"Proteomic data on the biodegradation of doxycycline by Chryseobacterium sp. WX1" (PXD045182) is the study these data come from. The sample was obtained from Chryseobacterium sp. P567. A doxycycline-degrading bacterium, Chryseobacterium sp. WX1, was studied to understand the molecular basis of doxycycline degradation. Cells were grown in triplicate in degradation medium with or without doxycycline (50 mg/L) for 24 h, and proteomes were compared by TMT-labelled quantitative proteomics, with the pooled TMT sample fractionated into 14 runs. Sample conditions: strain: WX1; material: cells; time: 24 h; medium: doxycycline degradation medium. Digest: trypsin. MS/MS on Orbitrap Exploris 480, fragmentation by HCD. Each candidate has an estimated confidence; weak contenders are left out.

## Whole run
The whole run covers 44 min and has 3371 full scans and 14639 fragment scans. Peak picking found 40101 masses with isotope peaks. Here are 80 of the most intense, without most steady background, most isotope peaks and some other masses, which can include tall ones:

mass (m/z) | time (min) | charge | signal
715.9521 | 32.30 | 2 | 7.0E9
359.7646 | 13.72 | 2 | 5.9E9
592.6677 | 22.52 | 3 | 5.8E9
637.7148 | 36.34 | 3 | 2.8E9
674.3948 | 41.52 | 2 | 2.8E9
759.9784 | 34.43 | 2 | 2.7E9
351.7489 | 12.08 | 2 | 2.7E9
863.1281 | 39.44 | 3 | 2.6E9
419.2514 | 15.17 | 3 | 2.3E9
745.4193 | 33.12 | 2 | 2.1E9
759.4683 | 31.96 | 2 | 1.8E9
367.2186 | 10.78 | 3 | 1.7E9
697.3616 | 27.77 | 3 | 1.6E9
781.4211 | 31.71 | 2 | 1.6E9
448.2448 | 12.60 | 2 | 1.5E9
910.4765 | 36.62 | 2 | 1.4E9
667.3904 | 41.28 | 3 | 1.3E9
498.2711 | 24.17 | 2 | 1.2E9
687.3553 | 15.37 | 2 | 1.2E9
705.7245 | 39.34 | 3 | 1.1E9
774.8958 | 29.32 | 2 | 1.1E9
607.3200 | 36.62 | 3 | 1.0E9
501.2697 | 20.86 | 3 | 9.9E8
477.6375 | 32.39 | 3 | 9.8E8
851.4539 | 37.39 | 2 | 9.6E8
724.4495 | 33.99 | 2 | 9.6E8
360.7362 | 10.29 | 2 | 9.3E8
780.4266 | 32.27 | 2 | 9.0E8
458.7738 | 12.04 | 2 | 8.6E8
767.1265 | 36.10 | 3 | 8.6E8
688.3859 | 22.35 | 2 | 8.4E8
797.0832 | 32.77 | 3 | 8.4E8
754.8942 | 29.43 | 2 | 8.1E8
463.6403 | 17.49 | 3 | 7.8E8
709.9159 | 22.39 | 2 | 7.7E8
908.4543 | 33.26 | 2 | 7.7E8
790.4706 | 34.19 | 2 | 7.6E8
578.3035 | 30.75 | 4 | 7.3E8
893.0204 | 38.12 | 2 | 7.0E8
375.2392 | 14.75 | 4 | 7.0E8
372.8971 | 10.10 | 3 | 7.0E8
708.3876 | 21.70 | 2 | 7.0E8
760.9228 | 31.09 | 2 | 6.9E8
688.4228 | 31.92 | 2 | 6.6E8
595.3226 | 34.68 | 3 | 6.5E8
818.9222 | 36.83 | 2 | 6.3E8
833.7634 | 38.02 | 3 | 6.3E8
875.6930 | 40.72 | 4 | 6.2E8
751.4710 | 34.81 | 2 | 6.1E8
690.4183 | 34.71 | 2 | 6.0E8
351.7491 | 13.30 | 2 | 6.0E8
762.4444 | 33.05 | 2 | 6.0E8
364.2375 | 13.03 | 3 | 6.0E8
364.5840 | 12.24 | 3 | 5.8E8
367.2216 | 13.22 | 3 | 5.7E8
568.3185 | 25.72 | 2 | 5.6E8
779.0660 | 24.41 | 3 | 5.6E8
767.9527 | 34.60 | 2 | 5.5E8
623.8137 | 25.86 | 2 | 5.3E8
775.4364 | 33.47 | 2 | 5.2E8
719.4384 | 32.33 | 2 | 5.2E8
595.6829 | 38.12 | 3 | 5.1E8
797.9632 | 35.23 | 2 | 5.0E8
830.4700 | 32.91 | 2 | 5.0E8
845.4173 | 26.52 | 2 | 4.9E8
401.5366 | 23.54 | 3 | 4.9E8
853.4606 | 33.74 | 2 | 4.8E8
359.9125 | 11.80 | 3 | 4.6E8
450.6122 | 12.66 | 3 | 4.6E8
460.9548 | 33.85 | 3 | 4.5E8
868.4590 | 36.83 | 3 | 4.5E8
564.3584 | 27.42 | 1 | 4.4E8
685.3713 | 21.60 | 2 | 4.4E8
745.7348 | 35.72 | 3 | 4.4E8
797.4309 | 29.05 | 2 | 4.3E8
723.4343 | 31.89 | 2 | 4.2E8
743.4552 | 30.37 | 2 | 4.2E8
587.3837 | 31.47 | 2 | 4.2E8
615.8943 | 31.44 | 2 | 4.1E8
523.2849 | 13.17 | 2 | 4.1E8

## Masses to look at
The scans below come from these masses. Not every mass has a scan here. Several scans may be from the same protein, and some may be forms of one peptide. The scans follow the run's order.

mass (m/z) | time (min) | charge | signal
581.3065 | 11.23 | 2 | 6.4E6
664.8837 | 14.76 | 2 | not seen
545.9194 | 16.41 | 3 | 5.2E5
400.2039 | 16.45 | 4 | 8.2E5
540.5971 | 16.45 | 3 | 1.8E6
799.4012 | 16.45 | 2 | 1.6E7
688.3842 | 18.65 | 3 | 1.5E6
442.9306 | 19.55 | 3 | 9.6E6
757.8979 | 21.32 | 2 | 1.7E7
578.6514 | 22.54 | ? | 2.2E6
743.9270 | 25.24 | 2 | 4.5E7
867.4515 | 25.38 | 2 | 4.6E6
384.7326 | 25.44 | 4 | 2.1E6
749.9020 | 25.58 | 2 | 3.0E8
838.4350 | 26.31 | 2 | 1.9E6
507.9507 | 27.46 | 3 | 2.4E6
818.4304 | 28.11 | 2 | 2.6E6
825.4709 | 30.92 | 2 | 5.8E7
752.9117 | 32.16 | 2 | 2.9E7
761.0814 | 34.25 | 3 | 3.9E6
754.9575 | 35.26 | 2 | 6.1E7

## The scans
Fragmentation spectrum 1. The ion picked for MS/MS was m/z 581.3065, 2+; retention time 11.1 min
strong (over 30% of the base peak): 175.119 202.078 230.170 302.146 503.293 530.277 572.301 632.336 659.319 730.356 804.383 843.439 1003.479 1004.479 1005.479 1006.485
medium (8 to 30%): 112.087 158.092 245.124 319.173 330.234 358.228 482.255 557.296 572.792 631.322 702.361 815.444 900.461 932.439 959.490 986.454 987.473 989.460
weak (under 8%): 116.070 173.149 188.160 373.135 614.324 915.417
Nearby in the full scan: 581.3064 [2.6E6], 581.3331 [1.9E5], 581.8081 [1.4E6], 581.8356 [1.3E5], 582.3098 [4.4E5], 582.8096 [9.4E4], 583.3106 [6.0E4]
Top candidate: (+229.16)-QGDEAIGSR [99%]
Ion assignments: 175.119: y1 | 319.173: y3 | 503.293: y5 | 632.336: y6 | 804.383: y8 | 358.228: b1 | 530.277: b3 | 659.319: b4 | 730.356: b5 | 843.439: b6 | 900.461: b7 | 158.092: y1-NH3 | 245.124: y2-NH3 | 302.146: y3-NH3 | 614.324: y6-H2O | 330.234: a1 | 631.322: a4 | 702.361: a5 | 815.444: a6 | 572.301: p-H2O++ | 572.792: p-NH3++ | 373.135: GDEA internal | 112.087: immonium R-NH3 | 230.170: whole tag

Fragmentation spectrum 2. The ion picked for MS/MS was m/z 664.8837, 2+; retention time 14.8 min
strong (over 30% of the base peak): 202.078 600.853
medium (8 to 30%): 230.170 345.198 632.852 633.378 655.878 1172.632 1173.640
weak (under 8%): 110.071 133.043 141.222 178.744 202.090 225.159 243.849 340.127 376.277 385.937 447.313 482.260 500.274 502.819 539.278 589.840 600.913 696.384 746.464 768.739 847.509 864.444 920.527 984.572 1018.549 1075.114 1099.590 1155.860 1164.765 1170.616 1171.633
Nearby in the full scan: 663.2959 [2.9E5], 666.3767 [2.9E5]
Top candidate: (+229.16)-DHTLGEAK(+229.16) [99%]
Ion assignments: 376.277: y1 | 447.313: y2 | 633.378: y4 | 746.464: y5 | 847.509: y6 | 984.572: y7 | 345.198: b1 | 482.260: b2 | 696.384: b4 | 864.444: b6-H2O | 655.878: p-H2O++ | 110.071: immonium H | 230.170: whole tag

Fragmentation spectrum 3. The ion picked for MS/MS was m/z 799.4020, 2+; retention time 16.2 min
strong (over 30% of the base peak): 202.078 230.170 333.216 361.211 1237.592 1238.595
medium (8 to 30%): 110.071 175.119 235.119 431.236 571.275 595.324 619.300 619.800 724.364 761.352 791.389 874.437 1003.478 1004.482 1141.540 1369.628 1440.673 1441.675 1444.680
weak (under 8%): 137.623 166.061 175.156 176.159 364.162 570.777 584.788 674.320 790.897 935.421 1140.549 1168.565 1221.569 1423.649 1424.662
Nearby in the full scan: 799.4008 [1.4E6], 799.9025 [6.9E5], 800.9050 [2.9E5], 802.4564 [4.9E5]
Top candidate: (+229.16)-MPHELSGGEQQR [99%]
Ion assignments: 175.119: y1 | 431.236: y3 | 674.320: y6 | 761.352: y7 | 874.437: y8 | 1003.478: y9 | 1140.549: y10 | 570.777: y10++ | 1237.592: y11 | 619.300: y11++ | 361.211: b1 | 595.324: b3 | 724.364: b4 | 333.216: a1 | 364.162: PHE internal | 110.071: immonium H | 230.170: whole tag

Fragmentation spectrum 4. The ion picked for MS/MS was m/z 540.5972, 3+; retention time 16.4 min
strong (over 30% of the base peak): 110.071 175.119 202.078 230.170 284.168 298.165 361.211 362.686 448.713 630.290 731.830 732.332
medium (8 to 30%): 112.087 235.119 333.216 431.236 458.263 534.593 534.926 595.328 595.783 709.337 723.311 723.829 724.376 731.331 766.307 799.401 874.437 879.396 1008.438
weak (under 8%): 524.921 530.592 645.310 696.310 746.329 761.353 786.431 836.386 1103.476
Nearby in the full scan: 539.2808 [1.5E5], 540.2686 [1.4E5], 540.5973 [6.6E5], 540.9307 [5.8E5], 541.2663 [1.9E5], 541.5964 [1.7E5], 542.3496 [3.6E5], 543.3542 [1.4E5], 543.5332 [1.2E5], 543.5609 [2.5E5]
Top candidate: no peptide assigned

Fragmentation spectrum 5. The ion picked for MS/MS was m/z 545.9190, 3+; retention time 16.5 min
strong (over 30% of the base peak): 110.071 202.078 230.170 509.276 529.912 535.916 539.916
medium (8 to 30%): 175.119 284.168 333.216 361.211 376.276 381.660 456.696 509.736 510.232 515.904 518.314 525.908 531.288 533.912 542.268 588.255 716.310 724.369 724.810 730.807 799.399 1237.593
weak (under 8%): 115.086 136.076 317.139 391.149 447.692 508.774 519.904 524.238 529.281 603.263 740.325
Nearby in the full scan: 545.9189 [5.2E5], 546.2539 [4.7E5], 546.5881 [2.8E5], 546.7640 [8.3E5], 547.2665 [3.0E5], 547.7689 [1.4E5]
Top candidate: (+229.16)-MPHELSGGEQQR and a calcium ion in place of two protons (+37.947 Da), position not fixed by the fragments [40%]
Ion assignments: 175.119: y1 | 361.211: b1 | 381.660: b4++ | 510.232: b7++ | 603.263: b9++ | 542.268: y4-H2O | 333.216: a1 | 539.916: p-H2O+++ | 110.071: immonium H | 230.170: whole tag

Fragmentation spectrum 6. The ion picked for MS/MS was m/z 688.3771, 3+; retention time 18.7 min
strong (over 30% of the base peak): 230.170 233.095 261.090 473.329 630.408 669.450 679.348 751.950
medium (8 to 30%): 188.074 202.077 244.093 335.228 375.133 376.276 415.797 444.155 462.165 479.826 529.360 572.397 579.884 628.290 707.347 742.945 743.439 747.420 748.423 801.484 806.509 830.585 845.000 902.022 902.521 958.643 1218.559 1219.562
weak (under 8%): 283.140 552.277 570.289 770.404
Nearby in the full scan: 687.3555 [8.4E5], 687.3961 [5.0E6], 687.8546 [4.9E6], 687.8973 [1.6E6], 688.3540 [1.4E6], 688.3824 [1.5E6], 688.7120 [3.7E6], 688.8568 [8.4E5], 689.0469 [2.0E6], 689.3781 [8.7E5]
Top candidate: MENSVQDTTVQK(+229.16)PK(+229.16) [99%]
Ion assignments: 376.276: y1 | 473.329: y2 | 830.585: y3 | 415.797: y3++ | 958.643: y4 | 479.826: y4++ | 529.360: y5++ | 579.884: y6++ | 630.408: y7++ | 751.950: y9++ | 801.484: y10++ | 845.000: y11++ | 902.022: y12++ | 261.090: b2 | 375.133: b3 | 462.165: b4 | 742.945: y9-H2O++ | 743.439: y9-NH3++ | 444.155: b4-H2O | 233.095: a2 | 244.093: EN internal | 230.170: whole tag | 902.521: y12++ isotope

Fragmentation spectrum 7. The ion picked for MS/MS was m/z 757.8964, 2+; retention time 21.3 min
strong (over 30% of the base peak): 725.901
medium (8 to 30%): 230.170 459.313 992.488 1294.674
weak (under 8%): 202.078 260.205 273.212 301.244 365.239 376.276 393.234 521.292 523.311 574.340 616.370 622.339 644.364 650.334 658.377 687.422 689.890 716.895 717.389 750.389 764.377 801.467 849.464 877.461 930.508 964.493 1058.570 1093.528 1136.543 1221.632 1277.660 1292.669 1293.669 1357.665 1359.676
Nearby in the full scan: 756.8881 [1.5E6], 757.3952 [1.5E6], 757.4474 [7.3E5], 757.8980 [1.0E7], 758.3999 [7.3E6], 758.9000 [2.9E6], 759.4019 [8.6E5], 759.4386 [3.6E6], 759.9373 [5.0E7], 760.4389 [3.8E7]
Top candidate: (+229.16)-YQENLDM(+15.99)K(+229.16) [99%]
Ion assignments: 376.276: y1 | 523.311: y2 | 393.234: b1 | 521.292: b2 | 650.334: b3 | 764.377: b4 | 877.461: b5 | 992.488: b6 | 459.313: y2-CH4SO | 574.340: y3-CH4SO | 687.422: y4-CH4SO | 801.467: y5-CH4SO | 930.508: y6-CH4SO | 1058.570: y7-CH4SO | 365.239: a1 | 622.339: a3 | 849.464: a5 | 964.493: a6 | 725.901: p-CH4SO++ | 230.170: whole tag

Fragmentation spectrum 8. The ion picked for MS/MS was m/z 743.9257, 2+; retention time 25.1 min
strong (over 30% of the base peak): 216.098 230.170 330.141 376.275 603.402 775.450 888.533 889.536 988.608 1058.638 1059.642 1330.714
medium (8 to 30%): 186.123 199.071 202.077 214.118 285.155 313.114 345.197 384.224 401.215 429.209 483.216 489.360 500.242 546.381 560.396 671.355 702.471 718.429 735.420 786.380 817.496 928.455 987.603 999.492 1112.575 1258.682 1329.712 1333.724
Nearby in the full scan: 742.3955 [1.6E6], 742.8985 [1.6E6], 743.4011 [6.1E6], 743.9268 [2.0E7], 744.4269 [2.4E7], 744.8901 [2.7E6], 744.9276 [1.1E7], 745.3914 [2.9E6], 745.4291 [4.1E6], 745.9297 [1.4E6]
Top candidate: SQNVAVIGDGGIK(+229.16) [99%]
Ion assignments: 376.275: y1 | 489.360: y2 | 546.381: y3 | 603.402: y4 | 718.429: y5 | 775.450: y6 | 888.533: y7 | 987.603: y8 | 1058.638: y9 | 216.098: b2 | 330.141: b3 | 429.209: b4 | 500.242: b5 | 199.071: b2-NH3 | 313.114: b3-NH3 | 483.216: b5-NH3 | 401.215: a4 | 186.123: NV-CO internal | 214.118: NV internal | 285.155: NVA internal | 384.224: NVAV internal | 230.170: whole tag

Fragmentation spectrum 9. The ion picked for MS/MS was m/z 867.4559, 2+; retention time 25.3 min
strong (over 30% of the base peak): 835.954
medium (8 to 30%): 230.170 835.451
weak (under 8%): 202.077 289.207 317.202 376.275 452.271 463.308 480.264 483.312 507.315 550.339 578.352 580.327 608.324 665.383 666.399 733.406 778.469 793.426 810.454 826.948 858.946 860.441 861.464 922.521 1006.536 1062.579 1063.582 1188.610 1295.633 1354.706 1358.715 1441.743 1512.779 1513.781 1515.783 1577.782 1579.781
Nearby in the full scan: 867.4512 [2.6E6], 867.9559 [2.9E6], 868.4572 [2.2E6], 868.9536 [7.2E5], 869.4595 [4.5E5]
Top candidate: (+229.16)-SYQGM(+15.99)GSLSAMK(+229.16) [90%]
Ion assignments: 376.275: y1 | 507.315: y2 | 578.352: y3 | 665.383: y4 | 778.469: y5 | 922.521: y7 | 317.202: b1 | 480.264: b2 | 608.324: b3 | 1062.579: y9-CH4SO | 289.207: a1 | 452.271: a2 | 580.327: a3 | 835.451: p-CH4SO++ | 230.170: whole tag

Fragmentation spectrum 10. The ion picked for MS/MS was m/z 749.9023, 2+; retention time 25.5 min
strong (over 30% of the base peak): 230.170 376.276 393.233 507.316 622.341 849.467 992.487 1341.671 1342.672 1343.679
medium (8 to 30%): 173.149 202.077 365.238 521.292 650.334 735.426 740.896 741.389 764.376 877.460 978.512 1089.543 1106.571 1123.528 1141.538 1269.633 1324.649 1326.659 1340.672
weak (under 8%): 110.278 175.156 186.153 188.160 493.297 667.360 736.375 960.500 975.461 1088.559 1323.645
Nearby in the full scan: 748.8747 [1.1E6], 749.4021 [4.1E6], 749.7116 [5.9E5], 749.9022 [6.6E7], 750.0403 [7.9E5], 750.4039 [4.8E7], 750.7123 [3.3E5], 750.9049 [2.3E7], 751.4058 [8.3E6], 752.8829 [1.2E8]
Against scan 7, the neutral mass is about 15.99 Da lighter. Shared peaks include that scan's b1, b2, b3, b4, b5, b6 and y1. Moved by the same mass: that scan's y2 to 507.316.
Top candidate: (+229.16)-YQENLDMK(+229.16) [99%]
Ion assignments: 376.276: y1 | 507.316: y2 | 622.341: y3 | 735.426: y4 | 849.467: y5 | 978.512: y6 | 1106.571: y7 | 393.233: b1 | 521.292: b2 | 650.334: b3 | 764.376: b4 | 877.460: b5 | 992.487: b6 | 1123.528: b7 | 960.500: y6-H2O | 1088.559: y7-H2O | 1089.543: y7-NH3 | 975.461: b6-NH3 | 365.238: a1 | 493.297: a2 | 740.896: p-H2O++ | 741.389: p-NH3++ | 230.170: whole tag

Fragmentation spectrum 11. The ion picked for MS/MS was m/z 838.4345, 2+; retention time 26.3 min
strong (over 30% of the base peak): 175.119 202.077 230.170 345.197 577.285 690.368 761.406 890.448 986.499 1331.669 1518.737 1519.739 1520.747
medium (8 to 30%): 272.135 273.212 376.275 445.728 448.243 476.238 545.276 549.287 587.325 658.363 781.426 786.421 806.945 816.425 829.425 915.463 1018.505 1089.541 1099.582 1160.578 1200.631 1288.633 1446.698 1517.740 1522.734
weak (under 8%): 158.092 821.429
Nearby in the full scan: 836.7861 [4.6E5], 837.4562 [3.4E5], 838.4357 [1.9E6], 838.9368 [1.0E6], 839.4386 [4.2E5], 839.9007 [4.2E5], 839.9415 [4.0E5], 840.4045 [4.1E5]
Top candidate: (+229.16)-N(+0.98)MTIAEQAAQVNR [99%]
Ion assignments: 175.119: y1 | 587.325: y5 | 658.363: y6 | 786.421: y7 | 915.463: y8 | 986.499: y9 | 1099.582: y10 | 1200.631: y11 | 1331.669: y12 | 345.197: b1 | 476.238: b2 | 577.285: b3 | 690.368: b4 | 761.406: b5 | 890.448: b6 | 1018.505: b7 | 1089.541: b8 | 1160.578: b9 | 1288.633: b10 | 158.092: y1-NH3 | 272.135: y2-NH3 | 448.243: a2 | 549.287: a3 | 829.425: p-H2O++ | 230.170: whole tag

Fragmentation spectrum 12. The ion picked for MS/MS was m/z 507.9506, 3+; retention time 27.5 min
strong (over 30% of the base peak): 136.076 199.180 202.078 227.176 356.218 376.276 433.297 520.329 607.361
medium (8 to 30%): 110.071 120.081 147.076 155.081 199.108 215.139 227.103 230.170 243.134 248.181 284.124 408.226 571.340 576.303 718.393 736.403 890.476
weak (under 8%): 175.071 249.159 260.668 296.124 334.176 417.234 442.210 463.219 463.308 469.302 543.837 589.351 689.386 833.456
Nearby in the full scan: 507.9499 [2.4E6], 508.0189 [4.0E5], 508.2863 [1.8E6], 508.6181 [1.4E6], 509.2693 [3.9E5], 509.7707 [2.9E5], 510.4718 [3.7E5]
Top candidate: IIEIYGPESSGK(+229.16) [99%]
Ion assignments: 376.276: y1 | 433.297: y2 | 520.329: y3 | 260.668: y3++ | 607.361: y4 | 736.403: y5 | 833.456: y6 | 417.234: y6++ | 890.476: y7 | 227.176: b2 | 356.218: b3 | 469.302: b4 | 689.386: b6 | 589.351: y4-H2O | 718.393: y5-H2O | 408.226: y6-H2O++ | 199.180: a2 | 147.076: SS-CO internal | 155.081: GP internal | 175.071: SS internal | 199.108: PE-CO internal | 215.139: IE-CO internal | 227.103: PE internal | 243.134: IE internal | 284.124: GPE internal | 334.176: IYG internal | 463.219: EIYG internal | 136.076: immonium Y | 230.170: whole tag

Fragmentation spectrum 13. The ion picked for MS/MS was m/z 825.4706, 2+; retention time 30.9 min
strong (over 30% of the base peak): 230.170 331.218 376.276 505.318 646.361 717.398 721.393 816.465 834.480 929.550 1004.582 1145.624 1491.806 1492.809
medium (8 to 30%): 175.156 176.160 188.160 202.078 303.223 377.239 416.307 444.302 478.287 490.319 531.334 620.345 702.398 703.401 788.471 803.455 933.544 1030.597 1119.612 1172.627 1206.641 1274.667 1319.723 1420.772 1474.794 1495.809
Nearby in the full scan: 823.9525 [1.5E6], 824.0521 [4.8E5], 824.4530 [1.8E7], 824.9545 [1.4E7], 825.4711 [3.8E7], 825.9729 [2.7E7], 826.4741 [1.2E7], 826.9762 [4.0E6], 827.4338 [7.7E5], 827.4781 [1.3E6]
Top candidate: (+229.16)-TLSDAVLTDEK(+229.16) [99%]
Ion assignments: 376.276: y1 | 505.318: y2 | 620.345: y3 | 721.393: y4 | 834.480: y5 | 933.544: y6 | 1004.582: y7 | 1119.612: y8 | 1206.641: y9 | 1319.723: y10 | 331.218: b1 | 444.302: b2 | 531.334: b3 | 646.361: b4 | 717.398: b5 | 816.465: b6 | 929.550: b7 | 1030.597: b8 | 1145.624: b9 | 1274.667: b10 | 303.223: a1 | 416.307: a2 | 788.471: a6 | 230.170: whole tag

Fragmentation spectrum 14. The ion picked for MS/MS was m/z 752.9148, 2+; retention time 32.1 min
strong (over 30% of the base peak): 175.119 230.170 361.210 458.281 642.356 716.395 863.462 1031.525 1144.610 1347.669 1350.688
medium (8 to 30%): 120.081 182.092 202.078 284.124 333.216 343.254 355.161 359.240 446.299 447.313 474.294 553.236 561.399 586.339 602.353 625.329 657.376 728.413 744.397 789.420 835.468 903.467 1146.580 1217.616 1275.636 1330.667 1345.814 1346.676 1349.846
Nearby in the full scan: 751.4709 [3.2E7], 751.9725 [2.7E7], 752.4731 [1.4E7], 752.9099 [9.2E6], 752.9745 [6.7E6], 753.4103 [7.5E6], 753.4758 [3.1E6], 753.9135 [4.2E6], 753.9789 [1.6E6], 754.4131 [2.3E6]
Top candidate: (+229.16)-MIQNFPGEAIR [90%]
Ion assignments: 175.119: y1 | 359.240: y3 | 642.356: y6 | 789.420: y7 | 903.467: y8 | 1031.525: y9 | 1144.610: y10 | 361.210: b1 | 474.294: b2 | 602.353: b3 | 716.395: b4 | 863.462: b5 | 1146.580: b8 | 1217.616: b9 | 625.329: y6-NH3 | 333.216: a1 | 446.299: a2 | 835.468: a5 | 744.397: p-NH3++ | 284.124: PGE internal | 355.161: PGEA internal | 120.081: immonium F | 230.170: whole tag

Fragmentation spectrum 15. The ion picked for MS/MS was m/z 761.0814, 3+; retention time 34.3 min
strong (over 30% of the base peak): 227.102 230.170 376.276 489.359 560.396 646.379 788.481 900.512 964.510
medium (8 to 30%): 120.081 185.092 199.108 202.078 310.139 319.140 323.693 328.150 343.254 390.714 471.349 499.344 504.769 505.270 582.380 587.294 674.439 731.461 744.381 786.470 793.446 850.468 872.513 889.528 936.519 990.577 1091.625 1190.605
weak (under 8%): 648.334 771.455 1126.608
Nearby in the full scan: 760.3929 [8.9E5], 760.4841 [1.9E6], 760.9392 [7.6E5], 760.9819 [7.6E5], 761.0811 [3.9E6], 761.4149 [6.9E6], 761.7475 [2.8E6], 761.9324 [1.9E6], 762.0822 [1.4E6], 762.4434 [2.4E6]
Top candidate: (+229.16)-IGVM(+15.99)FGNPETTTGGNALK(+229.16) [99%]
Ion assignments: 376.276: y1 | 489.359: y2 | 560.396: y3 | 674.439: y4 | 731.461: y5 | 788.481: y6 | 889.528: y7 | 990.577: y8 | 1091.625: y9 | 343.254: b1 | 499.344: b3 | 646.379: b4 | 793.446: b5 | 850.468: b6 | 964.510: b7 | 1190.605: b9 | 771.455: y6-NH3 | 582.380: b4-CH4SO | 786.470: b6-CH4SO | 900.512: b7-CH4SO | 1126.608: b9-CH4SO | 471.349: a3 | 936.519: a7 | 199.108: PE-CO internal | 227.102: PE internal | 310.139: PET-H2O internal | 319.140: FGN internal | 328.150: PET internal | 120.081: immonium F | 230.170: whole tag

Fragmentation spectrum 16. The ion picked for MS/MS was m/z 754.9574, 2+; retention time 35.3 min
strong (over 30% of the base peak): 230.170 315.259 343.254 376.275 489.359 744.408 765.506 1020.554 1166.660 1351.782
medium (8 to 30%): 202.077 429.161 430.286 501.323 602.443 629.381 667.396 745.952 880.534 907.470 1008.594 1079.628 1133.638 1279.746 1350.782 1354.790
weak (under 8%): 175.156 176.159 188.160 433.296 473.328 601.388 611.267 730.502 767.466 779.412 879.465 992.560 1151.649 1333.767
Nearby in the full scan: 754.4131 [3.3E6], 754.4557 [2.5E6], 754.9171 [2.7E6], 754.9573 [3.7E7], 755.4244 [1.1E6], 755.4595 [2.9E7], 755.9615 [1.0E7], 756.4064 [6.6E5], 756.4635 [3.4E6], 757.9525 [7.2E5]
Top candidate: (+229.16)-ISAQDYLLK(+229.16) [99%]
Ion assignments: 376.275: y1 | 489.359: y2 | 602.443: y3 | 765.506: y4 | 880.534: y5 | 1008.594: y6 | 1079.628: y7 | 1166.660: y8 | 343.254: b1 | 430.286: b2 | 501.323: b3 | 629.381: b4 | 744.408: b5 | 907.470: b6 | 1020.554: b7 | 1133.638: b8 | 315.259: a1 | 473.328: a3 | 601.388: a4 | 992.560: a7 | 745.952: p-H2O++ | 230.170: whole tag

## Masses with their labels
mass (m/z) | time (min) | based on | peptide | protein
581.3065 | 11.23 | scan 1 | (+229.16)-QGDEAIGSR | recA
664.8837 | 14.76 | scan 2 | (+229.16)-DHTLGEAK(+229.16) | guaB
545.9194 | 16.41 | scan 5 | (+229.16)-MPHELSGGEQQR and a calcium ion in place of two protons (+37.947 Da), position not fixed by the fragments (only a guess) | Cell division ATP-binding protein FtsE (A0A411DHX2), if the peptide is right
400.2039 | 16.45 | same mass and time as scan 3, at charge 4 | (+229.16)-MPHELSGGEQQR | Cell division ATP-binding protein FtsE (A0A411DHX2)
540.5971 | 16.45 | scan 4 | unlabelled | -
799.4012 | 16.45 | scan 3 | (+229.16)-MPHELSGGEQQR | Cell division ATP-binding protein FtsE (A0A411DHX2)
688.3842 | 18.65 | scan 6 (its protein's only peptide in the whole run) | MENSVQDTTVQK(+229.16)PK(+229.16) | lipA (rests on one peptide)
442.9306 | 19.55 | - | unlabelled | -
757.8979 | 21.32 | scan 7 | (+229.16)-YQENLDM(+15.99)K(+229.16) | guaB
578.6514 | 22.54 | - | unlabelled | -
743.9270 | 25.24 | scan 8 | SQNVAVIGDGGIK(+229.16) | guaB
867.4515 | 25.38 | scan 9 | (+229.16)-SYQGM(+15.99)GSLSAMK(+229.16) | guaB
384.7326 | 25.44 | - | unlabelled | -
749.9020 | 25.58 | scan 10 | (+229.16)-YQENLDMK(+229.16) | guaB
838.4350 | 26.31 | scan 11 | (+229.16)-N(+0.98)MTIAEQAAQVNR | guaB
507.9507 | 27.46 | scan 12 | IIEIYGPESSGK(+229.16) | recA
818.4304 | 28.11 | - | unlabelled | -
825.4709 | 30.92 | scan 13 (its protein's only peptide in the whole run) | (+229.16)-TLSDAVLTDEK(+229.16) | TonB-dependent receptor (A0A411DM21) (rests on one peptide)
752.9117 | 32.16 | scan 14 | (+229.16)-MIQNFPGEAIR | Cell division ATP-binding protein FtsE (A0A411DHX2)
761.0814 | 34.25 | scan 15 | (+229.16)-IGVM(+15.99)FGNPETTTGGNALK(+229.16) | recA
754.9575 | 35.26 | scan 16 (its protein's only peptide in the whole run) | (+229.16)-ISAQDYLLK(+229.16) | GNAT family N-acetyltransferase (A0A411DSB5) (rests on one peptide)

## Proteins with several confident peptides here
- Scans 1, 12 and 15: 3 peptides of Protein RecA (recA, A0A0N1KSQ5, Chryseobacterium indologenes). These scans cover residues 63-74, 201-218 and 236-244 of its 334 residues.
- Scans 2, 7, 8, 9, 10 and 11: 5 peptides of Inosine-5'-monophosphate dehydrogenase (guaB, A0A411DHV2, Chryseobacterium indologenes). These scans cover residues 76-88, 106-113, 144-151, 332-344 and 386-397 of its 486 residues.
- Scans 3 and 14: 2 peptides of Cell division ATP-binding protein FtsE (EU348_01805, A0A411DHX2, Chryseobacterium indologenes). These scans cover residues 144-155 and 210-220 of its 236 residues. Scan 5 may belong here too.